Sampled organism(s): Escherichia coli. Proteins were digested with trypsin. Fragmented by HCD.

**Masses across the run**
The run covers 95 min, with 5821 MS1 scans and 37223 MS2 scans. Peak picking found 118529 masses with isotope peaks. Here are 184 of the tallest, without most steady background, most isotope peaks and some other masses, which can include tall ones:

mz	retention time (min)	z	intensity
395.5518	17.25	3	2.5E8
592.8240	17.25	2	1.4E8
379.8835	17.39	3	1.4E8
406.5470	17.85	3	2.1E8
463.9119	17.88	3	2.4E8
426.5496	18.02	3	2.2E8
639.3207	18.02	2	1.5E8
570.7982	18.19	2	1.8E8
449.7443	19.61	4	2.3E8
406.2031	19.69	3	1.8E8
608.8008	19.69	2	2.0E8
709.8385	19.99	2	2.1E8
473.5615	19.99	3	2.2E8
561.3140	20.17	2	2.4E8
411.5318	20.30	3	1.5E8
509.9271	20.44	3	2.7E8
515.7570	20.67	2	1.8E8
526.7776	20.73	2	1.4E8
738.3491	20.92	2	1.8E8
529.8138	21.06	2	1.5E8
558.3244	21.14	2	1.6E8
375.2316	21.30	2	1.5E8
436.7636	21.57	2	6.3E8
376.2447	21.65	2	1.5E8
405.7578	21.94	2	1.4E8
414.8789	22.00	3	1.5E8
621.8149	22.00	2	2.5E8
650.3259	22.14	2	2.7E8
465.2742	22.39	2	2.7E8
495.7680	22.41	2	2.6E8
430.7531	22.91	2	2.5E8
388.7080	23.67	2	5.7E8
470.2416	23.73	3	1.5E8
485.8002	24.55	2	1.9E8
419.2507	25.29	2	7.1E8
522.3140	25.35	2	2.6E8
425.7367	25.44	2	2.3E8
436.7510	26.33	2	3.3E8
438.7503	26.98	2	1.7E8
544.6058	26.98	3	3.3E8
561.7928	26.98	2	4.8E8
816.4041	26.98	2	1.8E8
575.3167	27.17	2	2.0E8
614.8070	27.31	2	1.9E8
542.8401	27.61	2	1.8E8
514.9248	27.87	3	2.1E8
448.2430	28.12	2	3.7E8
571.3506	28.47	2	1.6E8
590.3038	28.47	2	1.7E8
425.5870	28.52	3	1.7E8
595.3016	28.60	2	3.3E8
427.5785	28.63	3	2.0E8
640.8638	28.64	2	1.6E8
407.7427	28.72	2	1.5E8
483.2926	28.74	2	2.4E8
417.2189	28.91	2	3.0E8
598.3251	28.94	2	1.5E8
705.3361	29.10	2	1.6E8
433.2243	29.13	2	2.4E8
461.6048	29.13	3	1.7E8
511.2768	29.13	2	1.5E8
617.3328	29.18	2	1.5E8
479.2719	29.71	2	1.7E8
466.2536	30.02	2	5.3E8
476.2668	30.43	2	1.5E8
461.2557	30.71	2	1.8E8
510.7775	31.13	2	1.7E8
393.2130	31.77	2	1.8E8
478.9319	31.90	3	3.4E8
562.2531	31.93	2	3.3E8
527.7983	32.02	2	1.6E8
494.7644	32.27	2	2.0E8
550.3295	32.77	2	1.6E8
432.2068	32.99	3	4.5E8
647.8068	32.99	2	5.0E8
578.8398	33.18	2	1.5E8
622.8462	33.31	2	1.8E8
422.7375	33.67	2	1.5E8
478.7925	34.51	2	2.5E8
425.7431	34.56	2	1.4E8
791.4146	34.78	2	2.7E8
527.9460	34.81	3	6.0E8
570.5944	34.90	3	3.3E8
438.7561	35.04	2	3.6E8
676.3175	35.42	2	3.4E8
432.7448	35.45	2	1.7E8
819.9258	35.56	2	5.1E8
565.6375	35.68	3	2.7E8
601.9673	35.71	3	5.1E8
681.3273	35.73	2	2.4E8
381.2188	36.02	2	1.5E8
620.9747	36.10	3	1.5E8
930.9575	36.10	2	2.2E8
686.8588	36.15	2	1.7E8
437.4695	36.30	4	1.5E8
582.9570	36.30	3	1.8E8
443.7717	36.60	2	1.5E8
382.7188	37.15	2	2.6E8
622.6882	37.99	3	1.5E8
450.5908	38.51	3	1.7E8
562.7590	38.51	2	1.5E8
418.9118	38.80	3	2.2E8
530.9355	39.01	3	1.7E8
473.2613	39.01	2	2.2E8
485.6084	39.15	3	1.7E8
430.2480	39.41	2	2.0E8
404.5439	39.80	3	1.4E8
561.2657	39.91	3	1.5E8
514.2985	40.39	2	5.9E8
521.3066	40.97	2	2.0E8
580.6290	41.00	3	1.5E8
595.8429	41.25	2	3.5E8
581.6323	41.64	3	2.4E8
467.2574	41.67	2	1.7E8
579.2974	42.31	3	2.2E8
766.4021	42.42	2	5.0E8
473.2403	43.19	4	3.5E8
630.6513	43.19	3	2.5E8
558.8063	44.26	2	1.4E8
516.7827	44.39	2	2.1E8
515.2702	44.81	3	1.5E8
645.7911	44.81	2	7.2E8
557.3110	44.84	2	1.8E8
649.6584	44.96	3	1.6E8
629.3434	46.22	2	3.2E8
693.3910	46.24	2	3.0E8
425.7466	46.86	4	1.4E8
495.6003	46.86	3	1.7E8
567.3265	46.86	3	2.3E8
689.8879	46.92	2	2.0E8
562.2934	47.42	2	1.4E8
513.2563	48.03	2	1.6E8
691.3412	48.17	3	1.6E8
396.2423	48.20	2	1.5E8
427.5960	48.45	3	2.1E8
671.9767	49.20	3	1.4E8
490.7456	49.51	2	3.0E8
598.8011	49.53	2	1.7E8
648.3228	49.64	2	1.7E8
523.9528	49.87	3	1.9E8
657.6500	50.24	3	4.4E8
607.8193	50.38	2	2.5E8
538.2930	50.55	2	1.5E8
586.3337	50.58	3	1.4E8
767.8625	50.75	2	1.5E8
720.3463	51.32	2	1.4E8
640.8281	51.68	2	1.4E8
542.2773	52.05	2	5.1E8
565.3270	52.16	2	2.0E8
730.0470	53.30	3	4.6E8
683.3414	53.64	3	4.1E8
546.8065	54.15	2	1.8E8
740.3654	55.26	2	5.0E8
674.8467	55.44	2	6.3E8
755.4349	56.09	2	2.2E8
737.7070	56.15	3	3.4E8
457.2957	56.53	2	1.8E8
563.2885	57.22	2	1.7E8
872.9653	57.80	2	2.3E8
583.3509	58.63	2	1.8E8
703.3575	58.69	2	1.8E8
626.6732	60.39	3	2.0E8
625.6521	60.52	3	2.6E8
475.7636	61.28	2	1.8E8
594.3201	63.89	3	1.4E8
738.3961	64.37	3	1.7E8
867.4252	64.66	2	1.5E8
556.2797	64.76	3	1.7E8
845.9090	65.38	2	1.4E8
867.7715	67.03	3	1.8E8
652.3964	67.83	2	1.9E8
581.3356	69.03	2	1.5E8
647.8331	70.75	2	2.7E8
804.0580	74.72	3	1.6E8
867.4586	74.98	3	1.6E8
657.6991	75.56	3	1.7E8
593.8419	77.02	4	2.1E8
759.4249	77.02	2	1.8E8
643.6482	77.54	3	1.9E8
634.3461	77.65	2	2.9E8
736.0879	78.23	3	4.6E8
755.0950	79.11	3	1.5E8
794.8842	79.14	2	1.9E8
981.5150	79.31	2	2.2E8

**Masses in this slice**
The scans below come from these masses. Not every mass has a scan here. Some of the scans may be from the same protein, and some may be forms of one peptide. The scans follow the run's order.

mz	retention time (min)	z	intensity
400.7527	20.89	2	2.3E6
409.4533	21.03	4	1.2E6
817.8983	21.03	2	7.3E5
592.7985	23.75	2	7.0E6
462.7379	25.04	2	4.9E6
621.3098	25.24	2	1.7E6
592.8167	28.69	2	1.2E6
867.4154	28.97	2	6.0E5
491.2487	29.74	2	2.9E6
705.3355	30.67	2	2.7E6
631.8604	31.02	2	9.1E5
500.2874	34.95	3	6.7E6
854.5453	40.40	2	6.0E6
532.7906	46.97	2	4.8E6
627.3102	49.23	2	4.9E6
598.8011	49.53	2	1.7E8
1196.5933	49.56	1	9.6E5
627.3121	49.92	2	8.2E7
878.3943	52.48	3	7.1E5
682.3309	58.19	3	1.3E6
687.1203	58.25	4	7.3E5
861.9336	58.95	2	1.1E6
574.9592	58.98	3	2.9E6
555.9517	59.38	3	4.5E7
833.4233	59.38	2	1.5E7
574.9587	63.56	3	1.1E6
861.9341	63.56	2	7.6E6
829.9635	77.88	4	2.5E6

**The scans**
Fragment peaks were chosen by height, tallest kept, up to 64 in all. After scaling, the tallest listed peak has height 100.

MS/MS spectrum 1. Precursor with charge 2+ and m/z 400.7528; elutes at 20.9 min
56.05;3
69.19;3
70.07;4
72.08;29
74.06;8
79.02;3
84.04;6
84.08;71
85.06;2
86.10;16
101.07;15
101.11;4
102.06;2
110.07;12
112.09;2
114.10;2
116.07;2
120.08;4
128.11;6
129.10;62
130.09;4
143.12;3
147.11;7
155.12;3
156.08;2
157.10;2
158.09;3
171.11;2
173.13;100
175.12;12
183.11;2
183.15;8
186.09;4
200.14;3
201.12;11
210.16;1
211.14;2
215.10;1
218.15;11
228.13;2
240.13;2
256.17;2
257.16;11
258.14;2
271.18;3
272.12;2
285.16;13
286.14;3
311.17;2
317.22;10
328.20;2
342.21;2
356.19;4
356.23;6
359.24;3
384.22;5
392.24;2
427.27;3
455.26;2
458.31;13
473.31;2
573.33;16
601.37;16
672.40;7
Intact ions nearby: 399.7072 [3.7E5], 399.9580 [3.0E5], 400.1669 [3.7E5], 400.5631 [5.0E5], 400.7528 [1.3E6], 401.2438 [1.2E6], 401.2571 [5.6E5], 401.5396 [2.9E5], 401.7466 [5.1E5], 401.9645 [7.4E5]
Assignment: KVDVAIR
Estimated confidence: 99%
From: Uncharacterized HTH-type transcriptional regulator YafC (yafC, P30864)
Peak annotations: immonium V at 72.08; immonium K-NH3 at 84.08; immonium L/I at 86.10; a1 at 101.11; immonium R-NH3 at 112.09; y1-NH3 at 158.09; y1 at 175.12; b2-H2O at 210.16; b2-NH3 at 211.14; y2-NH3 at 271.18; int. DVA at 286.14; y3-NH3 at 342.21; y3 at 359.24; precursor-NH3^2+ at 392.24; y4 at 458.31; y5 at 573.33; y6 at 672.40

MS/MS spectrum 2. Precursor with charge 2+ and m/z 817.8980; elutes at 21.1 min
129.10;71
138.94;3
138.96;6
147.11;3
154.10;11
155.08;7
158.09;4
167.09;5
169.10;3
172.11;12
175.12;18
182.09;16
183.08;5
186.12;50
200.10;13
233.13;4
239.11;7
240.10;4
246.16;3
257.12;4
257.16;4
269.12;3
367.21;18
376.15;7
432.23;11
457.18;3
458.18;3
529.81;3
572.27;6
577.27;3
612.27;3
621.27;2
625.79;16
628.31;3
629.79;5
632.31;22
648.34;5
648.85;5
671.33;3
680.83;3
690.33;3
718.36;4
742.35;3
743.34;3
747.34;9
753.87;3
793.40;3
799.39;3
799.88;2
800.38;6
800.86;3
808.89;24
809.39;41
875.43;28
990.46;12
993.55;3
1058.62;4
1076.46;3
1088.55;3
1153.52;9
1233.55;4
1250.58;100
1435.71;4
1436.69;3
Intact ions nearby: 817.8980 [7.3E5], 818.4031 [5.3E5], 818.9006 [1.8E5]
Assignment: QAGKPYDKDAEWAR
Estimated confidence: 99%
From: Anhydro-N-acetylmuramic acid kinase (anmK, Q8X644)
Peak annotations: y1-NH3 at 158.09; a2 at 172.11; y1 at 175.12; b2-H2O at 182.09; b2-NH3 at 183.08; int. GK at 186.12; b2 at 200.10; b3-H2O at 239.11; b3-NH3 at 240.10; y2 at 246.16; b3 at 257.12; int. AGK at 257.16; b4-H2O at 367.21; int. PYD at 376.15; y3 at 432.23; y9^2+ at 577.27; y10^2+ at 625.79; b6-NH3 at 628.31; y5 at 632.31; y11-H2O^2+ at 680.83; b7-H2O at 742.35; b7-NH3 at 743.34; y6 at 747.34; y13^2+ at 753.87; precursor-H2O^2+ at 808.89; precursor-NH3^2+ at 809.39; y7 at 875.43; y8 at 990.46; y9 at 1153.52; y10-NH3 at 1233.55; y10 at 1250.58

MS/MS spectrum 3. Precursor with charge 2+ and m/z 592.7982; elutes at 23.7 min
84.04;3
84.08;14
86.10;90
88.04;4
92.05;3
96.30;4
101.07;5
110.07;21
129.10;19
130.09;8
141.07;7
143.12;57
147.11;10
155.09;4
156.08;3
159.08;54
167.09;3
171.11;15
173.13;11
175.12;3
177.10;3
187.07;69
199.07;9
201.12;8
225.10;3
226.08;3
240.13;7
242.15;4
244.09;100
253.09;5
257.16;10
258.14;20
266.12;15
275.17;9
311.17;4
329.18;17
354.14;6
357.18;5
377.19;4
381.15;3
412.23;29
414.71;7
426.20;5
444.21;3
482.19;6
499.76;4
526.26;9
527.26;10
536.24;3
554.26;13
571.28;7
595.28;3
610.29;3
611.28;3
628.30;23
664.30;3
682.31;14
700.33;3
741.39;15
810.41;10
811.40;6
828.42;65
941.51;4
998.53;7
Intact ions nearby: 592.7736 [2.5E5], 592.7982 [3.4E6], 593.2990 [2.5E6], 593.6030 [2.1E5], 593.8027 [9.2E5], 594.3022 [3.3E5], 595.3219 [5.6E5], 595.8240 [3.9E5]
Assignment: DAGISLTDHQK
Estimated confidence: 99%
From: Ribosomal RNA small subunit methyltransferase G (rsmG, P0A6U7)
Peak annotations: immonium Q-NH3 at 84.04; immonium K-NH3 at 84.08; immonium L/I at 86.10; a1 at 88.04; immonium Q at 101.07; immonium H at 110.07; y1-H2O at 129.10; y1-NH3 at 130.09; int. GI-CO at 143.12; y1 at 147.11; a2 at 159.08; int. GI at 171.11; int. IS-CO at 173.13; b2 at 187.07; int. IS at 201.12; int. DH-CO at 225.10; b3-H2O at 226.08; int. AGI at 242.15; b3 at 244.09; int. DH at 253.09; y2-H2O at 257.16; y2-NH3 at 258.14; int. HQ at 266.12; y2 at 275.17; a4 at 329.18; int. TDH at 354.14; b4 at 357.18; int. DHQ at 381.15; y3 at 412.23; y7^2+ at 414.71; b5-H2O at 426.20; b5 at 444.21; y9^2+ at 499.76; y4 at 527.26; y5-H2O at 610.29; y5-NH3 at 611.28; y5 at 628.30; y6 at 741.39; y7-H2O at 810.41; y7-NH3 at 811.40; y7 at 828.42; y9 at 998.53

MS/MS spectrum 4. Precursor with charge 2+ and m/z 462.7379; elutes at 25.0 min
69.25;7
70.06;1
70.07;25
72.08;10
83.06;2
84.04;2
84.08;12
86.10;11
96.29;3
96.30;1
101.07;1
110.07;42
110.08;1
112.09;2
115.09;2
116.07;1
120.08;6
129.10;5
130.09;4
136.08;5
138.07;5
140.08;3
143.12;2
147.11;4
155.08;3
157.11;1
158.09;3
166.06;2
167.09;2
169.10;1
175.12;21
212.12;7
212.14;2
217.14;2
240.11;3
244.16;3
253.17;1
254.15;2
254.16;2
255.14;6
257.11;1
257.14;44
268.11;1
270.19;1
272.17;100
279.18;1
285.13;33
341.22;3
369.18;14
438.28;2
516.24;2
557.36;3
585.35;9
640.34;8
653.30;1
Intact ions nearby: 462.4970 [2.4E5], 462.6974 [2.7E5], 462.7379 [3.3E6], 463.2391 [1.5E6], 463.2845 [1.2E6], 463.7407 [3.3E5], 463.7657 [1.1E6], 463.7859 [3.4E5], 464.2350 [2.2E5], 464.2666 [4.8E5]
Assignment: HFPGVDPR
Estimated confidence: 90%
From: Anhydro-N-acetylmuramic acid kinase (anmK, Q8X644)
Peak annotations: immonium P at 70.07; immonium V at 72.08; immonium H at 110.07; immonium R-NH3 at 112.09; immonium F at 120.08; int. PG at 155.08; y1-H2O at 157.11; y1-NH3 at 158.09; y1 at 175.12; y2-NH3 at 255.14; a2 at 257.14; y2 at 272.17; b2 at 285.13; int. PGVD at 369.18; y6 at 640.34; b6 at 653.30

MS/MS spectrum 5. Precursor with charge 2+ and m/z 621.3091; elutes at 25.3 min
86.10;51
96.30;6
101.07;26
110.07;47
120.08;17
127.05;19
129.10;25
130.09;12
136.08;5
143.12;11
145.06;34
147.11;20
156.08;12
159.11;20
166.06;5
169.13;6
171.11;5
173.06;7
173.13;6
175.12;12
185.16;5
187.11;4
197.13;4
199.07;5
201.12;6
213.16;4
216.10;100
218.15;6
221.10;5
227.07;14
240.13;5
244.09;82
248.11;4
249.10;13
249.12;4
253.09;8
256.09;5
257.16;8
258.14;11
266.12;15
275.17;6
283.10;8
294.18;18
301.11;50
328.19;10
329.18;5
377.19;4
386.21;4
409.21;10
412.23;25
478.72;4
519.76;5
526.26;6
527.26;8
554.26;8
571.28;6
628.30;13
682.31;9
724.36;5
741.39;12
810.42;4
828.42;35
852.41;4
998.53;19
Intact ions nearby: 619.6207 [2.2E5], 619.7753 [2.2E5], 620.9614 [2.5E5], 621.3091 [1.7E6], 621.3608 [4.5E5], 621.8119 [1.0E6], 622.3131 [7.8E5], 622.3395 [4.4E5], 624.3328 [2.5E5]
Relative to scan 3, this peptide measures about 57.02 Da heavier. Shared peaks include scan 3's y1, y2, y3, y4, y5, y6, y7 and y9. Shifted by that mass: scan 3's b2 to 244.09, b3 to 301.11.
Assignment: (+57.02)-DAGISLTDHQK
Estimated confidence: 85%
Close rivals: D(+57.02)AGISLTDHQK [5%]
Localization is not certain.
From: Ribosomal RNA small subunit methyltransferase G (rsmG, P0A6U7)
Peak annotations, taking the likeliest candidate: immonium L/I at 86.10; immonium Q at 101.07; immonium H at 110.07; y1-H2O at 129.10; y1-NH3 at 130.09; int. GI-CO at 143.12; a1 at 145.06; y1 at 147.11; int. GI at 171.11; b1 at 173.06; int. IS-CO at 173.13; int. IS at 201.12; a2 at 216.10; b2 at 244.09; int. DH at 253.09; y2-H2O at 257.16; y2-NH3 at 258.14; int. HQ at 266.12; y2 at 275.17; b3-H2O at 283.10; b3 at 301.11; int. AGIS at 329.18; y3 at 412.23; y4 at 527.26; y5 at 628.30; y6-NH3 at 724.36; y6 at 741.39; y7 at 828.42; y9 at 998.53

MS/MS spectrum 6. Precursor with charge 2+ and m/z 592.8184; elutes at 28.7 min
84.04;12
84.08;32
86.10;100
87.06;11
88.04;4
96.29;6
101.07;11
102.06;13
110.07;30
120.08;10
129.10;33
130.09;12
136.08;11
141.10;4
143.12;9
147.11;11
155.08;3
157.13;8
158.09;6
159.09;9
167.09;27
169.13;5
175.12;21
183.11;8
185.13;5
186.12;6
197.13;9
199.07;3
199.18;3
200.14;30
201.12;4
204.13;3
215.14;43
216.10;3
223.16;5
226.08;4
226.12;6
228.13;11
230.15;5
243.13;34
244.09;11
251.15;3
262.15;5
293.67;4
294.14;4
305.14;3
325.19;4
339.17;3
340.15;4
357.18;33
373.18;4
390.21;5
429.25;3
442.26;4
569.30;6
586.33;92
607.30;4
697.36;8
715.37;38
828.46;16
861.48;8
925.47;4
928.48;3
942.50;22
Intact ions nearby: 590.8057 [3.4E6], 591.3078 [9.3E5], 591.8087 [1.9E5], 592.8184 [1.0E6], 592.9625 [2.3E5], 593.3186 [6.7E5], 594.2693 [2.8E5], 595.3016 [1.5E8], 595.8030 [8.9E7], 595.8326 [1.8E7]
Assignment: LENIEPVQSR
Estimated confidence: 99%
From: Ribosomal RNA small subunit methyltransferase G (rsmG, P0A6U7)
Peak annotations: immonium E-H2O at 84.04; immonium L/I at 86.10; immonium N at 87.06; immonium Q at 101.07; immonium E at 102.06; y1-NH3 at 158.09; int. PV-CO at 169.13; y1 at 175.12; int. PV at 197.13; int. NI-CO at 200.14; a2 at 215.14; int. QS at 216.10; int. EN-H2O at 226.08; int. NI at 228.13; b2 at 243.13; int. EN at 244.09; y2 at 262.15; y5^2+ at 293.67; int. PVQ at 325.19; b3-H2O at 339.17; b3-NH3 at 340.15; b3 at 357.18; y3-NH3 at 373.18; y3 at 390.21; y5-NH3 at 569.30; y5 at 586.33; y6-H2O at 697.36; y6 at 715.37; y7 at 828.46; y8-NH3 at 925.47; y8 at 942.50

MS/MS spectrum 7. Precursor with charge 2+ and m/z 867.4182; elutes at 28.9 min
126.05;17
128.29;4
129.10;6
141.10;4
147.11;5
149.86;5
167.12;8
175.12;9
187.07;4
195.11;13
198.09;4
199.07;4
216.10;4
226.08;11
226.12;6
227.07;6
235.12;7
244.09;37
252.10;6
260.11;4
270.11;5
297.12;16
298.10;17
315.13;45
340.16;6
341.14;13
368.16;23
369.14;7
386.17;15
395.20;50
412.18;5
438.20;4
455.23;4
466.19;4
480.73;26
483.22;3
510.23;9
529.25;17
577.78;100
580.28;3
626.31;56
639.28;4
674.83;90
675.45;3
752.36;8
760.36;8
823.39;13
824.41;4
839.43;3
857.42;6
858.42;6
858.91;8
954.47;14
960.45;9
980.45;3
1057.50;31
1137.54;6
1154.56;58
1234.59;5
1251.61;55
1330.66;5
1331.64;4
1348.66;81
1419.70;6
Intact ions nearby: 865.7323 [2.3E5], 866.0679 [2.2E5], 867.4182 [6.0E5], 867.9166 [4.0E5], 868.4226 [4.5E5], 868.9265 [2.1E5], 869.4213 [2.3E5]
Assignment: QDAAPPPPHAIEDGYR
Estimated confidence: 99%
From: Uncharacterized protein YdeI (ydeI, P31130)
Peak annotations: int. PP-CO at 167.12; y1 at 175.12; int. DA at 187.07; int. PP at 195.11; a2 at 216.10; b2-H2O at 226.08; b2-NH3 at 227.07; int. PH at 235.12; b2 at 244.09; b3-H2O at 297.12; b3-NH3 at 298.10; b3 at 315.13; b4-H2O at 368.16; b4-NH3 at 369.14; b4 at 386.17; y3 at 395.20; a5 at 455.23; b5-NH3 at 466.19; y8^2+ at 480.73; b5 at 483.22; y4 at 510.23; y9^2+ at 529.25; y10^2+ at 577.78; y11^2+ at 626.31; y5 at 639.28; y12^2+ at 674.83; y6 at 752.36; y7 at 823.39; precursor-H2O^2+ at 858.42; precursor-H2O^2+ 13C at 858.91; y8 at 960.45; y9 at 1057.50; y10-NH3 at 1137.54; y10 at 1154.56; y11-NH3 at 1234.59; y11 at 1251.61; y12-H2O at 1330.66; y12-NH3 at 1331.64; y12 at 1348.66; y13 at 1419.70

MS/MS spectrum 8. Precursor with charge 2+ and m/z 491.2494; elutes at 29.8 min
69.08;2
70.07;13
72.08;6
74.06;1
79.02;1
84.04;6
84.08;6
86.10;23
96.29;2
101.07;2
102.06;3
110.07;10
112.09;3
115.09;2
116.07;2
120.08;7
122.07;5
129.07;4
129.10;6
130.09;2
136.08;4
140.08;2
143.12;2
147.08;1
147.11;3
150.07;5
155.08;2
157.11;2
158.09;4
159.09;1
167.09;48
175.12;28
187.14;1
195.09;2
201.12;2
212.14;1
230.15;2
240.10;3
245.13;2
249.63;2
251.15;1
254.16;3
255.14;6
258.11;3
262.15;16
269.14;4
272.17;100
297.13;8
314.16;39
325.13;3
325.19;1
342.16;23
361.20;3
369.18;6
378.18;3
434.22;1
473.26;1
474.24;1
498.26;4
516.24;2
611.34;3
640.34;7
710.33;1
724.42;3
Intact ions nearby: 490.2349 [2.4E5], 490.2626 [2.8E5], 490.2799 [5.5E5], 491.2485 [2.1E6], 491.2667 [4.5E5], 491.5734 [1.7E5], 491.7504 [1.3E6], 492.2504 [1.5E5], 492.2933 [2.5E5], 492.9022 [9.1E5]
Compared with scan 4, this peptide measures about 57.02 Da heavier. The peaks in common include that scan's y1, y2 and y6. Moved by the same mass: scan 4's b2 to 342.16, b6 to 710.33.
Assignment: (+57.02)-HFPGVDPR
Estimated confidence: 70%
Close rivals: H(+57.02)FPGVDPR [15%]; something unlisted [15%]
Localization is not certain.
From: Anhydro-N-acetylmuramic acid kinase (anmK, Q8X644)
Peak annotations, taking the likeliest candidate: immonium P at 70.07; immonium V at 72.08; immonium H at 110.07; immonium R-NH3 at 112.09; immonium F at 120.08; int. PG at 155.08; y1-H2O at 157.11; y1-NH3 at 158.09; a1 at 167.09; y1 at 175.12; b1 at 195.09; int. FP at 245.13; y2-H2O at 254.16; y2-NH3 at 255.14; y2 at 272.17; a2 at 314.16; b2 at 342.16; int. PGVD at 369.18; y6 at 640.34; b6 at 710.33

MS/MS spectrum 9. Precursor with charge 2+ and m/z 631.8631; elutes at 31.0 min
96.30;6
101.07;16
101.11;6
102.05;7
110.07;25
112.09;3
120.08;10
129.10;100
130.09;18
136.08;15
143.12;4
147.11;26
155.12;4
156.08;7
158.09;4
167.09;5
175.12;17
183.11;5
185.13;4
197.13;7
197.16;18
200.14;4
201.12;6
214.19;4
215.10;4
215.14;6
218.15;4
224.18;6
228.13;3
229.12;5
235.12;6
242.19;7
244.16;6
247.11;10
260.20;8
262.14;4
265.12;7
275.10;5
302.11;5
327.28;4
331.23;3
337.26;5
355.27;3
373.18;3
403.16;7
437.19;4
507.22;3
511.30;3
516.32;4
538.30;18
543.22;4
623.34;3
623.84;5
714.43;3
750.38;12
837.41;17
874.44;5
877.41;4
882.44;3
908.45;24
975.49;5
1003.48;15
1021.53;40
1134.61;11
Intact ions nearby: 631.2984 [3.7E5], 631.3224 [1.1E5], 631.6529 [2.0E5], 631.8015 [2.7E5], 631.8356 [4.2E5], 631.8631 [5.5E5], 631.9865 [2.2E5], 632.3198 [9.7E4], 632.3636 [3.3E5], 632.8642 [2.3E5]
Assignment: KIIASPDYISR
Estimated confidence: 90%
From: Uncharacterized HTH-type transcriptional regulator YafC (yafC, P30864)
Peak annotations: a1 at 101.11; immonium R-NH3 at 112.09; immonium Y at 136.08; y1-NH3 at 158.09; y1 at 175.12; a2 at 214.19; b2-H2O at 224.18; b2 at 242.19; a3 at 327.28; b3-H2O at 337.26; b3 at 355.27; y4 at 538.30; precursor-NH3^2+ at 623.34; y6 at 750.38; y7 at 837.41; y8 at 908.45; y9 at 1021.53; y10 at 1134.61

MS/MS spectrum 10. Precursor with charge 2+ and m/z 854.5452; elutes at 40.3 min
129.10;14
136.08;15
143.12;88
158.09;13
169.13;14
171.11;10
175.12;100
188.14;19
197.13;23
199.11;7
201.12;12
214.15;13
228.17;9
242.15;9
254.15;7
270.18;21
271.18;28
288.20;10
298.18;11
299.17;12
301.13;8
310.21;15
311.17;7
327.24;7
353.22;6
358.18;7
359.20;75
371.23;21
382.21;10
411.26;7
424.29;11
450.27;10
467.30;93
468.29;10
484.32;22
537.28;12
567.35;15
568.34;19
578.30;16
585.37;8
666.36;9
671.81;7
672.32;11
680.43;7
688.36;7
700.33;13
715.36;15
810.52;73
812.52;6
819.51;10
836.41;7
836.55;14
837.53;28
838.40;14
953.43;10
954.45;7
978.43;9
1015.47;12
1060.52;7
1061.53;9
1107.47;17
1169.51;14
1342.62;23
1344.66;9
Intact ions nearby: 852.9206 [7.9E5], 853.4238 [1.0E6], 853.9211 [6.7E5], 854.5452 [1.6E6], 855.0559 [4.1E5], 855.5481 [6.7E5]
Assignment: not identified

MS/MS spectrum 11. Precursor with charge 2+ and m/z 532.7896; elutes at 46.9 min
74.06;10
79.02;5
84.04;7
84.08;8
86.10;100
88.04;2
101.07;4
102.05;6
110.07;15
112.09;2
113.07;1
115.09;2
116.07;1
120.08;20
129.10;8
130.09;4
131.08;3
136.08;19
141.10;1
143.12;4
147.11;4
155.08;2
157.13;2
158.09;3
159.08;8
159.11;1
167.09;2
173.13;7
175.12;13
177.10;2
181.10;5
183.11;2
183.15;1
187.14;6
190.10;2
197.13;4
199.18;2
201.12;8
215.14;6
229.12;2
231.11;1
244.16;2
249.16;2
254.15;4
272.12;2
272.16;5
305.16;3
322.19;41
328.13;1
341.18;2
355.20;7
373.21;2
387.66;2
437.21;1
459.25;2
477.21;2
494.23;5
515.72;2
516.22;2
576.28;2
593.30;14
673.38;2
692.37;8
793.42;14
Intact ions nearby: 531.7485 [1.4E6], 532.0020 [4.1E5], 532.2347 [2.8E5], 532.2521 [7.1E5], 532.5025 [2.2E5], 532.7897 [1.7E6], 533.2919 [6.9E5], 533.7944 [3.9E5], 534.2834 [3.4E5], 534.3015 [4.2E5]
Assignment: TGITVVGDFR
Estimated confidence: 99%
From: Anhydro-N-acetylmuramic acid kinase (anmK, Q8X644)
Peak annotations: a1 at 74.06; immonium L/I at 86.10; immonium D at 88.04; immonium R-NH3 at 112.09; immonium F at 120.08; a2 at 131.08; y1-NH3 at 158.09; b2 at 159.08; int. TV-CO at 173.13; y1 at 175.12; int. TV-H2O at 183.11; int. IT-CO at 187.14; int. IT-H2O at 197.13; int. TV at 201.12; int. IT at 215.14; a3 at 244.16; b3-H2O at 254.15; int. VGD at 272.12; b3 at 272.16; y2-NH3 at 305.16; y2 at 322.19; b4-H2O at 355.20; b4 at 373.21; y4-NH3 at 477.21; y4 at 494.23; y5-NH3 at 576.28; y5 at 593.30; y6 at 692.37; y7 at 793.42

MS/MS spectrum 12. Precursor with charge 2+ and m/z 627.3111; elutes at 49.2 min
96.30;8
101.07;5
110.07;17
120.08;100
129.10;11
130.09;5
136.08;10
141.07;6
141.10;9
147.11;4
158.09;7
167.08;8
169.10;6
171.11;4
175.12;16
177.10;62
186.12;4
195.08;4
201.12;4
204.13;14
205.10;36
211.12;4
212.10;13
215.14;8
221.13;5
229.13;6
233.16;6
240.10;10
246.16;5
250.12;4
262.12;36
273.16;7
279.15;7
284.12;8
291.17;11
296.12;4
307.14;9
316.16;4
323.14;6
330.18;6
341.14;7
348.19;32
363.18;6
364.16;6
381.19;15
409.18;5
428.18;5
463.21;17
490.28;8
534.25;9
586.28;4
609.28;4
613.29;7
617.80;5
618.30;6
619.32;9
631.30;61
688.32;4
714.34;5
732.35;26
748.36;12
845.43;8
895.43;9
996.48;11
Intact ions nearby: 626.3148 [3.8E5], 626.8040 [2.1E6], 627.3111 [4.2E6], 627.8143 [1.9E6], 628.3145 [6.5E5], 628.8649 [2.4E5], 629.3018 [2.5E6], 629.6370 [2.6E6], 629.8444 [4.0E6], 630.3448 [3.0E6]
Assignment: GFGFITPADGSK(+57.02)
Estimated confidence: 60%
Close rivals: something unlisted [40%]
From: Cold shock-like protein CspC (cspC, P0A9Y8), if the peptide is right
Peak annotations: immonium F at 120.08; int. PA-CO at 141.10; int. PA at 169.10; a2 at 177.10; y1-H2O at 186.12; y1 at 204.13; b2 at 205.10; int. IT at 215.14; b3 at 262.12; y2-H2O at 273.16; int. PAD at 284.12; y2 at 291.17; y6^2+ at 316.16; y3-H2O at 330.18; int. PADG at 341.14; y3 at 348.19; a4 at 381.19; b4 at 409.18; int. PADGS at 428.18; y4 at 463.21; y5 at 534.25; y6-H2O at 613.29; precursor-H2O^2+ at 618.30; y6 at 631.30; y7-H2O at 714.34; y7 at 732.35; y8 at 845.43

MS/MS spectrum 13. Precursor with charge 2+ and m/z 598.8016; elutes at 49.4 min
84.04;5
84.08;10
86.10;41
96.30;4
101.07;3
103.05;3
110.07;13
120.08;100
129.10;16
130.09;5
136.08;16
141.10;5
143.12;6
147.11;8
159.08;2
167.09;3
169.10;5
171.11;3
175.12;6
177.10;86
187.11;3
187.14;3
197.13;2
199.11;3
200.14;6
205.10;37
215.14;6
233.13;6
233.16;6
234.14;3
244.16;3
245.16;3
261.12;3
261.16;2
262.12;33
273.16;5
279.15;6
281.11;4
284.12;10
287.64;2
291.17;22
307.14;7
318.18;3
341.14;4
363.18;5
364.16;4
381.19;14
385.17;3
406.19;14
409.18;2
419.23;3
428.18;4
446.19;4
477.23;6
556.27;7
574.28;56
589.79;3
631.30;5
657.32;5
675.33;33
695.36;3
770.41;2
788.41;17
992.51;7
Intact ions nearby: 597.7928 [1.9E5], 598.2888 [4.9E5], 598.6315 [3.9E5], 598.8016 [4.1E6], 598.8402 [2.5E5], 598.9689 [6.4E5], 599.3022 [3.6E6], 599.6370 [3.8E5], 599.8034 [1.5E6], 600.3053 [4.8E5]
Assignment: GFGFITPADGSK
Estimated confidence: 99%
From: Cold shock-like protein CspC (cspC, P0A9Y8)
Peak annotations: immonium K-NH3 at 84.08; immonium L/I at 86.10; immonium F at 120.08; y1-H2O at 129.10; y1-NH3 at 130.09; int. PA-CO at 141.10; y1 at 147.11; int. PA at 169.10; int. TP-CO at 171.11; a2 at 177.10; int. IT-CO at 187.14; int. IT-H2O at 197.13; int. TP at 199.11; b2 at 205.10; int. IT at 215.14; int. FI-CO at 233.16; y2 at 234.14; int. FI at 261.16; b3 at 262.12; y3-H2O at 273.16; int. PAD at 284.12; y6^2+ at 287.64; y3 at 291.17; int. GFI at 318.18; int. PADG at 341.14; a4 at 381.19; int. TPAD at 385.17; y4 at 406.19; b4 at 409.18; int. GFIT at 419.23; int. PADGS at 428.18; y5 at 477.23; y6-H2O at 556.27; y6 at 574.28; precursor-H2O^2+ at 589.79; y7-H2O at 657.32; y7 at 675.33; y8-H2O at 770.41; y8 at 788.41; y10 at 992.51

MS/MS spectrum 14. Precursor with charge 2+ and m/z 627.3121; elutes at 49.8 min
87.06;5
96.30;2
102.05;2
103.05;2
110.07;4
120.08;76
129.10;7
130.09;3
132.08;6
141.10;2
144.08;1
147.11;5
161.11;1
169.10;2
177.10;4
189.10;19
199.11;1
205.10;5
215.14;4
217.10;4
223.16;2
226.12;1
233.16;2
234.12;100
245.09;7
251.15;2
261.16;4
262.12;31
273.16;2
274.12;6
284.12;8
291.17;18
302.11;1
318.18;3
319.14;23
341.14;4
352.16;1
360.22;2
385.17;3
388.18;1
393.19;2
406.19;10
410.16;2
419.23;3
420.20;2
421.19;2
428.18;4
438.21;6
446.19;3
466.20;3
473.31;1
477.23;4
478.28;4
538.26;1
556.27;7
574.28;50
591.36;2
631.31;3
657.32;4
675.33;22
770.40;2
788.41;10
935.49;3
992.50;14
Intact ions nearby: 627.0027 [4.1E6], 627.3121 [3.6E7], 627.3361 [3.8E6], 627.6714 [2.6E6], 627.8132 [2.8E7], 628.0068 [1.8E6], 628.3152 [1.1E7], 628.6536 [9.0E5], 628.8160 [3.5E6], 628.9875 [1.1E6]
Relative to scan 13, the neutral mass is about 57.02 Da heavier. Recurring here: scan 13's y1, y3, y4, y5, y6, y7, y8 and y10. Moved by the same mass: scan 13's b2 to 262.12, b3 to 319.14, b4 to 466.20.
Assignment: (+57.02)-GFGFITPADGSK
Estimated confidence: 70%
Close rivals: something unlisted [30%]
From: Cold shock-like protein CspC (cspC, P0A9Y8), if the peptide is right
Peak annotations: a1 at 87.06; immonium F at 120.08; y1-H2O at 129.10; y1-NH3 at 130.09; int. PA-CO at 141.10; y1 at 147.11; int. PA at 169.10; int. FG-CO at 177.10; int. TP at 199.11; int. FG at 205.10; int. IT at 215.14; a2 at 234.12; b2 at 262.12; y3-H2O at 273.16; int. PAD at 284.12; y3 at 291.17; int. GFI at 318.18; b3 at 319.14; int. PADG at 341.14; int. FGF at 352.16; int. TPAD at 385.17; y4-H2O at 388.18; y4 at 406.19; int. GFIT at 419.23; int. PADGS at 428.18; a4 at 438.21; b4 at 466.20; y5 at 477.23; y6-H2O at 556.27; y6 at 574.28; y7-H2O at 657.32; y7 at 675.33; y8-H2O at 770.40; y8 at 788.41; y9 at 935.49; y10 at 992.50

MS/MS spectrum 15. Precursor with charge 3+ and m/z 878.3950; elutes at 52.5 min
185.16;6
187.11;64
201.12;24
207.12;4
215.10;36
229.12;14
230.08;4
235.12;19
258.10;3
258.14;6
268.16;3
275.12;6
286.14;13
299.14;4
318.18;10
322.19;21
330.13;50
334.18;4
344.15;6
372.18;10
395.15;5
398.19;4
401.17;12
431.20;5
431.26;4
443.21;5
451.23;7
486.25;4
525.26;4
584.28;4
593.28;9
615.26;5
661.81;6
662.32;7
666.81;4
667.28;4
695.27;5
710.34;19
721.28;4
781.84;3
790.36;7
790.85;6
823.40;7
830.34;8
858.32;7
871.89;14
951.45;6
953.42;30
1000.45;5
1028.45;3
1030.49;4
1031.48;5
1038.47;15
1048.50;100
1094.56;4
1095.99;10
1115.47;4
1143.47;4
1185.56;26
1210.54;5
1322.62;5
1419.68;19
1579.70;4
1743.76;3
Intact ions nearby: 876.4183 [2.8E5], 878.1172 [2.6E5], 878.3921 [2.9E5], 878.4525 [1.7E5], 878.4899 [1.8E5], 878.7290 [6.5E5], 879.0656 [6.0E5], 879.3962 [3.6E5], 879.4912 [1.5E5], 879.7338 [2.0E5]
Assignment: DVDLDGIYYC(+57.02)PHHPQGSVEEFR
Estimated confidence: 99%
From: D-glycero-beta-D-manno-heptose-1,7-bisphosphate 7-phosphatase (gmhB, P63229)
Peak annotations: a2 at 187.11; int. DL-CO at 201.12; int. PH-CO at 207.12; b2 at 215.10; int. DL at 229.12; int. PH at 235.12; int. HH at 275.12; int. LDG at 286.14; y2 at 322.19; b3 at 330.13; int. GIY at 334.18; int. DLD at 344.15; int. PHH at 372.18; int. C(+57.02)PH at 395.15; int. DLDG at 401.17; b4 at 443.21; y3 at 451.23; y10-H2O^2+ at 584.28; y10^2+ at 593.28; b6 at 615.26; y11^2+ at 661.81; y5-NH3 at 662.32; y12^2+ at 710.34; y13-NH3^2+ at 781.84; y13^2+ at 790.36; y7 at 823.40; y14^2+ at 871.89; y8 at 951.45; y15^2+ at 953.42; y9-H2O at 1030.49; y9-NH3 at 1031.48; y17^2+ at 1038.47; y9 at 1048.50; y18^2+ at 1095.99; y10 at 1185.56; y11 at 1322.62; y12 at 1419.68; y13 at 1579.70

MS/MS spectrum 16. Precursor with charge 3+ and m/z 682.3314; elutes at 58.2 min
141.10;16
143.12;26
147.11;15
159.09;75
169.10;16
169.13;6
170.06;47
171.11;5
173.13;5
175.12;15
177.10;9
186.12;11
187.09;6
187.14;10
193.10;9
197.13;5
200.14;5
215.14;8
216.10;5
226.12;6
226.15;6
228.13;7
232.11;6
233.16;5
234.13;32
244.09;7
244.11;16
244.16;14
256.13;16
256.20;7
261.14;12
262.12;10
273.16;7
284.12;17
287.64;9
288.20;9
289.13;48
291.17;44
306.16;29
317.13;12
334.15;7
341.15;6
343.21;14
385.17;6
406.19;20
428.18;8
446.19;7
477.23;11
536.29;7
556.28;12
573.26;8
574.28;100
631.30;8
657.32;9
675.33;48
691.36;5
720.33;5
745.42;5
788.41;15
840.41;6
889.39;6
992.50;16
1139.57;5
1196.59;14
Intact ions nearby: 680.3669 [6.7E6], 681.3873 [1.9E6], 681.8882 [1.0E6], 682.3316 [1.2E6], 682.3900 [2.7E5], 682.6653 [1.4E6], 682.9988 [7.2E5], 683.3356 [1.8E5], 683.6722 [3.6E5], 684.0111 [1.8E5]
Compared with scan 13, the neutral mass is about 848.38 Da heavier. Recurring here: scan 13's y3, y4, y5, y6, y6^2+, y7, y8 and y10.
Assignment: WFNESK(+57.02)GFGFITPADGSK
Estimated confidence: 85%
Close rivals: WFNE(+57.02)SKGFGFITPADGSK [5%]
Localization is not certain.
From: Cold shock-like protein CspC (cspC, P0A9Y8)
Peak annotations, taking the likeliest candidate: int. PA-CO at 141.10; y1 at 147.11; immonium W at 159.09; int. PA at 169.10; int. IT-CO at 187.14; int. IT-H2O at 197.13; int. IT at 215.14; int. NE-CO at 216.10; int. NE at 244.09; int. FN at 262.12; y3-H2O at 273.16; int. PAD at 284.12; y6^2+ at 287.64; y3 at 291.17; a2 at 306.16; b2 at 334.15; int. PADG at 341.15; y4 at 406.19; int. PADGS at 428.18; y5 at 477.23; y6-H2O at 556.28; y6 at 574.28; y7-H2O at 657.32; y7 at 675.33; y13^2+ at 691.36; y8 at 788.41; b7-NH3 at 889.39; y10 at 992.50; y11 at 1139.57; y12 at 1196.59

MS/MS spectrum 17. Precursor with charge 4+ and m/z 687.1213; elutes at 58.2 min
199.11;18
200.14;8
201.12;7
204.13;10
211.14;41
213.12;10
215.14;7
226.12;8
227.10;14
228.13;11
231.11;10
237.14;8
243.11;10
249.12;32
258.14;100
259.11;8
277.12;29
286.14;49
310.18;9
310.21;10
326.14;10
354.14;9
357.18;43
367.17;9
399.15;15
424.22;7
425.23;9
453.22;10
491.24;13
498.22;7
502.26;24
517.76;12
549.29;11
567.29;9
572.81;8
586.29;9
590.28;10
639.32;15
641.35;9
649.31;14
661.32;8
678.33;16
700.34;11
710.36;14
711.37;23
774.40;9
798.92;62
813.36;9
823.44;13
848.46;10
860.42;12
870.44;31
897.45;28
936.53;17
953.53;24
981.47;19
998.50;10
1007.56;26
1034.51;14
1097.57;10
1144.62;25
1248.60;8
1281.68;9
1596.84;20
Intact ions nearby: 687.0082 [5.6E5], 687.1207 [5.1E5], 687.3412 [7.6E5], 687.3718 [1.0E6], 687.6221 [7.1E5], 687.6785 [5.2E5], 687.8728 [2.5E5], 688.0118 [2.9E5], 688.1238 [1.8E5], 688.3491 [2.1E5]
Assignment: (+57.02)-DIALGGQGAPLVPAFHHALLAHPTER
Estimated confidence: 65%
Close rivals: D(+57.02)IALGGQGAPLVPAFHHALLAHPTER [5%]; something unlisted [30%]
Localization is not certain.
From: Anhydro-N-acetylmuramic acid kinase (anmK, Q8X644), if the peptide is right
Peak annotations, taking the likeliest candidate: int. PT at 199.11; int. PL at 211.14; int. GAP at 226.12; int. LGG at 228.13; int. GGQ at 243.11; a2 at 258.14; b2 at 286.14; int. PLV at 310.21; b3 at 357.18; int. PAFH at 453.22; y4 at 502.26; y10^2+ at 572.81; int. PAFHH at 590.28; y5 at 639.32; y11^2+ at 641.35; int. PAFHHA at 661.32; y6 at 710.36; y14^2+ at 798.92; y7 at 823.44; y15^2+ at 848.46; y8 at 936.53; y17^2+ at 953.53; y9 at 1007.56; y10 at 1144.62; y11 at 1281.68; y14 at 1596.84

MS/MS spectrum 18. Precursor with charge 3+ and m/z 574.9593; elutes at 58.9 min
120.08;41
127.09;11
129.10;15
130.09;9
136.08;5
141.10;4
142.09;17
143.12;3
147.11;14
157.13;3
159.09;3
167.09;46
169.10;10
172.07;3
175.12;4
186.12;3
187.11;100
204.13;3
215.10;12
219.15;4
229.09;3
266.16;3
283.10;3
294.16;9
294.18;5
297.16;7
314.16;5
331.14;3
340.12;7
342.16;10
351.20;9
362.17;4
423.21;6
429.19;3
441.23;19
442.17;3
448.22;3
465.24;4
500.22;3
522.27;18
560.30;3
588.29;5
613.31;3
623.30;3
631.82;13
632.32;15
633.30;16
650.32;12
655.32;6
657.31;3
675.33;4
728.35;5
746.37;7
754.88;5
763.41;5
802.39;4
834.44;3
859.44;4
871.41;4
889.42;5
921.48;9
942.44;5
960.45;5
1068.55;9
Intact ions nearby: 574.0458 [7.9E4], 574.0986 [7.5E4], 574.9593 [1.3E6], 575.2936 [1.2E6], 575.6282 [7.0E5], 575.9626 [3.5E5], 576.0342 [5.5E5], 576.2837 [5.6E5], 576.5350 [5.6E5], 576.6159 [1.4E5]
Assignment: DVFVH(+57.02)FSAIQGNGFK
Estimated confidence: 90%
From: Cold shock-like protein CspC (cspC, P0A9Y8)
Peak annotations: immonium F at 120.08; y1-H2O at 129.10; y1-NH3 at 130.09; y1 at 147.11; int. GN at 172.07; a2 at 187.11; b2 at 215.10; int. GNG at 229.09; int. VH(+57.02)-CO at 266.16; int. VH(+57.02) at 294.16; y2 at 294.18; int. H(+57.02)F-CO at 314.16; int. H(+57.02)F at 342.16; y3 at 351.20; b3 at 362.17; int. H(+57.02)FS at 429.19; int. FVH(+57.02) at 441.23; y4-NH3 at 448.22; y4 at 465.24; int. H(+57.02)FSA at 500.22; y5 at 522.27; int. FVH(+57.02)F at 588.29; y11-NH3^2+ at 623.30; y11^2+ at 631.82; y11^2+ 13C at 632.32; y6-NH3 at 633.30; y6 at 650.32; b5 at 655.32; y13-NH3^2+ at 746.37; y13^2+ at 754.88; y7 at 763.41; b6 at 802.39; y8 at 834.44; b7-H2O at 871.41; b7 at 889.42; y9 at 921.48; b8-H2O at 942.44; b8 at 960.45; y10 at 1068.55

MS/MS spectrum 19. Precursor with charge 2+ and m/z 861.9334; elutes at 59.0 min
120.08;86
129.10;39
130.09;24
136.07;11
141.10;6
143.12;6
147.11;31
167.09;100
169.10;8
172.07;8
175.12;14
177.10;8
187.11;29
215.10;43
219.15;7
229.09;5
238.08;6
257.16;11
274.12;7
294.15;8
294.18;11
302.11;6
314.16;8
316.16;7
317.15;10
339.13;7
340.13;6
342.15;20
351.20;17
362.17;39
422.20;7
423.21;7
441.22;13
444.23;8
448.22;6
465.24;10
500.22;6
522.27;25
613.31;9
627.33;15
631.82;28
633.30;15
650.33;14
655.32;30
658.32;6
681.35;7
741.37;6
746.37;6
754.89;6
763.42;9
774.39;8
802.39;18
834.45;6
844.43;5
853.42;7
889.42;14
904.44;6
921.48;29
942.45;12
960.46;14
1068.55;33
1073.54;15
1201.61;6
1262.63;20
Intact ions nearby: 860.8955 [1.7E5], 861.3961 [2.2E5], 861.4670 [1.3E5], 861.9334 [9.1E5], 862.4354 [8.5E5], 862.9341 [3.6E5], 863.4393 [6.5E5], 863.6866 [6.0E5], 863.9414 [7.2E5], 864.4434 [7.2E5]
The same neutral mass as scan 18, at another charge and at about the same time. Recurring here: that scan's y5, y6, y7, y8, y9, y10, y11^2+ and y13^2+.
Assignment: DVFVH(+57.02)FSAIQGNGFK
Estimated confidence: 90%
From: Cold shock-like protein CspC (cspC, P0A9Y8)
Peak annotations: immonium F at 120.08; y1-H2O at 129.10; y1-NH3 at 130.09; y1 at 147.11; int. GN at 172.07; a2 at 187.11; b2 at 215.10; int. GNG at 229.09; int. VH(+57.02) at 294.15; y2 at 294.18; int. H(+57.02)F-CO at 314.16; int. H(+57.02)F at 342.15; y3 at 351.20; b3 at 362.17; int. FVH(+57.02) at 441.22; y4-NH3 at 448.22; y4 at 465.24; int. H(+57.02)FSA at 500.22; y5 at 522.27; a5 at 627.33; y11^2+ at 631.82; y6-NH3 at 633.30; y6 at 650.33; b5 at 655.32; y12^2+ at 681.35; y13^2+ at 754.89; y7 at 763.42; a6 at 774.39; b6 at 802.39; y8 at 834.45; precursor-NH3^2+ at 853.42; b7 at 889.42; y9-NH3 at 904.44; y9 at 921.48; b8-H2O at 942.45; b8 at 960.46; y10 at 1068.55; b9 at 1073.54; b10 at 1201.61; y11 at 1262.63

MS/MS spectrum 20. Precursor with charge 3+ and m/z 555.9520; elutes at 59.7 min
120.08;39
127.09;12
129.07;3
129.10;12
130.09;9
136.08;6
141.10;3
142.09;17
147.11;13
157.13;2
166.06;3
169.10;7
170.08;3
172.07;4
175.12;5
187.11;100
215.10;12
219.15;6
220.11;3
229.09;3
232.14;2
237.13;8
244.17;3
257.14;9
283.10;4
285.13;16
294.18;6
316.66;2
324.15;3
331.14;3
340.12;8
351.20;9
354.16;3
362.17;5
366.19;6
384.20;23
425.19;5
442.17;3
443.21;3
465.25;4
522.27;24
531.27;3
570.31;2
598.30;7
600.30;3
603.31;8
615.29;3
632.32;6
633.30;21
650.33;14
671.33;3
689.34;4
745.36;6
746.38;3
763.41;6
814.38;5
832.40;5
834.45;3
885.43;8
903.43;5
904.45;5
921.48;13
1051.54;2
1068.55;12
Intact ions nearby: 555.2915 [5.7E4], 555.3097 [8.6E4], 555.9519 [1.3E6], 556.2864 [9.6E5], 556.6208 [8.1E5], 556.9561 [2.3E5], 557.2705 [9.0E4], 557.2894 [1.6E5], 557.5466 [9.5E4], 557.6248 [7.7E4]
Relative to scan 19, the neutral mass is about 57.02 Da lighter. Recurring here: scan 19's y3, y4, y5, y6, y7, y8, y9 and y10. Moved by the same mass, divided by the ion's charge: that scan's b5 to 598.30, b6 to 745.36, b7 to 832.40, b8 to 903.43, y11^2+ to 603.31.
Assignment: DVFVHFSAIQGNGFK
Estimated confidence: 99%
From: Cold shock-like protein CspC (cspC, P0A9Y8)
Peak annotations: immonium F at 120.08; y1-H2O at 129.10; y1-NH3 at 130.09; y1 at 147.11; int. GN at 172.07; a2 at 187.11; b2 at 215.10; int. GNG at 229.09; int. VH at 237.13; int. HF-CO at 257.14; int. HF at 285.13; y2 at 294.18; y3 at 351.20; b3 at 362.17; int. FVH at 384.20; int. HFSA at 443.21; y4 at 465.25; y5 at 522.27; int. FVHF at 531.27; a5 at 570.31; b5 at 598.30; y11^2+ at 603.31; y6-NH3 at 633.30; y6 at 650.33; b6 at 745.36; y7-NH3 at 746.38; y7 at 763.41; b7-H2O at 814.38; b7 at 832.40; y8 at 834.45; b8-H2O at 885.43; b8 at 903.43; y9-NH3 at 904.45; y9 at 921.48; y10 at 1068.55

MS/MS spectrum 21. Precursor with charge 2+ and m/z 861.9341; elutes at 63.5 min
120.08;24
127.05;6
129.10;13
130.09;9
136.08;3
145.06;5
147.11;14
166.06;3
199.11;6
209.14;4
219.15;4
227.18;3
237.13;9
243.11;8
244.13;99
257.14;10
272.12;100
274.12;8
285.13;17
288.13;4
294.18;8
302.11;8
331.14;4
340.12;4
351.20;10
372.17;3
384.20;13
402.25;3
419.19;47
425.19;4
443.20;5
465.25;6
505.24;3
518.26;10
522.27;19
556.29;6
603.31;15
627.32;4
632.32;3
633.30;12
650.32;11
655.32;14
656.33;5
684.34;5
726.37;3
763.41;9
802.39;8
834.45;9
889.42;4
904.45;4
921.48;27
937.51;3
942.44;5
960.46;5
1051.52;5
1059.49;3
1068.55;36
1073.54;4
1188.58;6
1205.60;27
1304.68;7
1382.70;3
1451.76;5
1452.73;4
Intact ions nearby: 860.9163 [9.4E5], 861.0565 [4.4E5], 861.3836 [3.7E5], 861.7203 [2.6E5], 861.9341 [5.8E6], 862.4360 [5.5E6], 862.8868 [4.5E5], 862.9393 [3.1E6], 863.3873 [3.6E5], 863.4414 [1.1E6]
Same precursor as scan 19, but 5 min later. A modification may sit on another residue here, which would move the fragments between the two sites. Recurring here: that scan's y3, y4, y5, y6, y7, y8, y9 and y10.
Assignment: (+57.02)-DVFVHFSAIQGNGFK
Estimated confidence: 75%
Close rivals: something unlisted [25%]
From: Cold shock-like protein CspC (cspC, P0A9Y8), if the peptide is right
Peak annotations: immonium F at 120.08; y1-H2O at 129.10; y1-NH3 at 130.09; a1 at 145.06; y1 at 147.11; int. VH-CO at 209.14; int. VH at 237.13; a2 at 244.13; int. HF-CO at 257.14; b2 at 272.12; int. HF at 285.13; y2 at 294.18; y3 at 351.20; int. HFS at 372.17; int. FVH at 384.20; b3 at 419.19; int. HFSA at 443.20; y4 at 465.25; y5-NH3 at 505.24; b4 at 518.26; y5 at 522.27; y11^2+ at 603.31; a5 at 627.32; y6-NH3 at 633.30; y6 at 650.32; b5 at 655.32; y13^2+ at 726.37; y7 at 763.41; b6 at 802.39; y8 at 834.45; b7 at 889.42; y9-NH3 at 904.45; y9 at 921.48; b8-H2O at 942.44; b8 at 960.46; y10-NH3 at 1051.52; y10 at 1068.55; b9 at 1073.54; y11-NH3 at 1188.58; y11 at 1205.60; y12 at 1304.68

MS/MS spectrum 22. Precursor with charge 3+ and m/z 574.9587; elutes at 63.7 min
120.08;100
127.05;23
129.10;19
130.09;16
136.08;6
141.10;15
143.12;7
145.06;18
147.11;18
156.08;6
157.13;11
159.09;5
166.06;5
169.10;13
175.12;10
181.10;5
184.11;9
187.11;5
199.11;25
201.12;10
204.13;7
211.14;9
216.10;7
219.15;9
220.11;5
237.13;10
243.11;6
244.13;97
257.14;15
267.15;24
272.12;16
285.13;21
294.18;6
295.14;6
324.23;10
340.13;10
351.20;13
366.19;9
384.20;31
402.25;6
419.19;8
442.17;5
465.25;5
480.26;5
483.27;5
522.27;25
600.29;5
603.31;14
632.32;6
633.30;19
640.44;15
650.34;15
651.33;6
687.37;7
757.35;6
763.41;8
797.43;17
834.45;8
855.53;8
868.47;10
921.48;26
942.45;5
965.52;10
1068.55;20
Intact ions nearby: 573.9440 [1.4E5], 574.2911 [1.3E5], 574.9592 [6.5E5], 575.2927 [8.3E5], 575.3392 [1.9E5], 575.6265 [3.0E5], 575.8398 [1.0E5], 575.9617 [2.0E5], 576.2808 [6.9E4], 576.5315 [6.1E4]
The same precursor as scan 18, but 5 min later. A modification may sit on another residue here, which would move the fragments between the two sites. The peaks in common include that scan's y2, y3, y4, y5, y7, y8, y9 and y10.
Assignment: (+57.02)-DVFVHFSAIQGNGFK
Estimated confidence: 70%
Close rivals: something unlisted [30%]
From: Cold shock-like protein CspC (cspC, P0A9Y8), if the peptide is right
Peak annotations: immonium F at 120.08; y1-H2O at 129.10; y1-NH3 at 130.09; a1 at 145.06; y1 at 147.11; int. VH at 237.13; a2 at 244.13; int. HF-CO at 257.14; b2 at 272.12; int. HF at 285.13; y2 at 294.18; y3 at 351.20; int. FVH at 384.20; b3 at 419.19; y4 at 465.25; y5 at 522.27; y11^2+ at 603.31; y6-NH3 at 633.30; y7 at 763.41; y8 at 834.45; y9 at 921.48; b8-H2O at 942.45; y10 at 1068.55

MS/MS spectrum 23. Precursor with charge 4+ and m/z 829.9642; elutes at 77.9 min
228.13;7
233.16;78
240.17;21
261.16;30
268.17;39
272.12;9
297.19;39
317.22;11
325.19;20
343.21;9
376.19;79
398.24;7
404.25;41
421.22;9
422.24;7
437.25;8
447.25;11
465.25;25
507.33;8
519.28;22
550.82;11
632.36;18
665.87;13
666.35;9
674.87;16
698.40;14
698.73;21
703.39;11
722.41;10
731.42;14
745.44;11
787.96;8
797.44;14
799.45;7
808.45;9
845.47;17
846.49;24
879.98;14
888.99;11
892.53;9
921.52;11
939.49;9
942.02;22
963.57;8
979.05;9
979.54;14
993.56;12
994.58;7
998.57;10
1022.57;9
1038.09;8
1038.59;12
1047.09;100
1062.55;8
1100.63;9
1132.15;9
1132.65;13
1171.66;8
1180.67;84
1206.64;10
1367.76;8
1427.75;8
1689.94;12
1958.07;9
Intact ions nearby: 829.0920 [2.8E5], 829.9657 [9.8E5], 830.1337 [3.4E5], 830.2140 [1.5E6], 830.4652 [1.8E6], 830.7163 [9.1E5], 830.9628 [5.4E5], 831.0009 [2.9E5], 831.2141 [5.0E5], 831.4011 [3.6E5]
Assignment: FIDVGTGPGLPGIPLSIVRPEAHFTLLDSLGK
Estimated confidence: 99%
From: Ribosomal RNA small subunit methyltransferase G (rsmG, P0A6U7)
Peak annotations: a2 at 233.16; b2 at 261.16; int. PGL at 268.17; int. DVG at 272.12; y3 at 317.22; int. GPGL at 325.19; b3 at 376.19; y4 at 404.25; int. PGLPG at 422.24; y5 at 519.28; y6 at 632.36; y19^3+ at 698.40; y19^3+ 13C at 698.73; y7 at 745.44; y8 at 846.49; b10-H2O at 939.49; y17^2+ at 942.02; y9 at 993.56; y18^2+ at 998.57; y19-H2O^2+ at 1038.09; y19-H2O^2+ 13C at 1038.59; y19^2+ at 1047.09; y21^2+ at 1132.15; y21^2+ 13C at 1132.65; y22-H2O^2+ at 1171.66; y22^2+ at 1180.67; y13 at 1427.75

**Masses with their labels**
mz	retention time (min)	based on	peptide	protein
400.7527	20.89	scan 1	KVDVAIR	yafC
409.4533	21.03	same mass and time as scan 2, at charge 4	QAGKPYDKDAEWAR	anmK
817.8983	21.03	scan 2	QAGKPYDKDAEWAR	anmK
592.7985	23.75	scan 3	DAGISLTDHQK	rsmG
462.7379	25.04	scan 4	HFPGVDPR	anmK
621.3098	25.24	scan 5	(+57.02)-DAGISLTDHQK (site uncertain)	rsmG
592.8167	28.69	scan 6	LENIEPVQSR	rsmG
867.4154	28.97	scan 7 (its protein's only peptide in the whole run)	QDAAPPPPHAIEDGYR	ydeI (rests on one peptide)
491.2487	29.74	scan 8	(+57.02)-HFPGVDPR (site uncertain)	anmK
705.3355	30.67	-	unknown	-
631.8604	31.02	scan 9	KIIASPDYISR	yafC
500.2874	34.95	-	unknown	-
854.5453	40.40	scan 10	unknown	-
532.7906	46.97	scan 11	TGITVVGDFR	anmK
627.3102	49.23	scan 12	GFGFITPADGSK(+57.02) (uncertain)	cspC, if the peptide is right
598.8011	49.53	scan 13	GFGFITPADGSK	cspC
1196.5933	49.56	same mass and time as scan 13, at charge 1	GFGFITPADGSK	cspC
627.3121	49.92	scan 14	(+57.02)-GFGFITPADGSK (uncertain)	cspC, if the peptide is right
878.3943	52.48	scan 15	DVDLDGIYYC(+57.02)PHHPQGSVEEFR	gmhB
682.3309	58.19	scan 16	WFNESK(+57.02)GFGFITPADGSK (site uncertain)	cspC
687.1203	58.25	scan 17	(+57.02)-DIALGGQGAPLVPAFHHALLAHPTER (uncertain)	anmK, if the peptide is right
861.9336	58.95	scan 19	DVFVH(+57.02)FSAIQGNGFK	cspC
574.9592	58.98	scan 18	DVFVH(+57.02)FSAIQGNGFK	cspC
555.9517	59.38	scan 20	DVFVHFSAIQGNGFK	cspC
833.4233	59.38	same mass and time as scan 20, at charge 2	DVFVHFSAIQGNGFK	cspC
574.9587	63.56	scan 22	(+57.02)-DVFVHFSAIQGNGFK (uncertain)	cspC, if the peptide is right
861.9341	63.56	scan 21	(+57.02)-DVFVHFSAIQGNGFK (uncertain)	cspC, if the peptide is right
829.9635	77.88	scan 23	FIDVGTGPGLPGIPLSIVRPEAHFTLLDSLGK	rsmG

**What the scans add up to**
- Scans 1 and 9: 2 peptides of Uncharacterized HTH-type transcriptional regulator YafC (yafC, P30864). These scans cover residues 139-145 and 165-175 of its 304 residues.
- Scans 2, 4, 8 and 11: 3 peptides of Anhydro-N-acetylmuramic acid kinase (anmK, Q8X644). These scans cover residues 125-134, 202-215 and 257-264 of its 369 residues. Scan 17 may belong here too.
- Scans 3, 5, 6 and 23: 3 peptides of Ribosomal RNA small subunit methyltransferase G (rsmG, P0A6U7). These scans cover residues 11-21, 69-100 and 114-123 of its 207 residues.
- Scans 13, 16, 18, 19 and 20: 3 peptides of Cold shock-like protein CspC (cspC, P0A9Y8). These scans cover residues 10-42 of its 69 residues. Scans 12, 14, 21 and 22 may belong here too.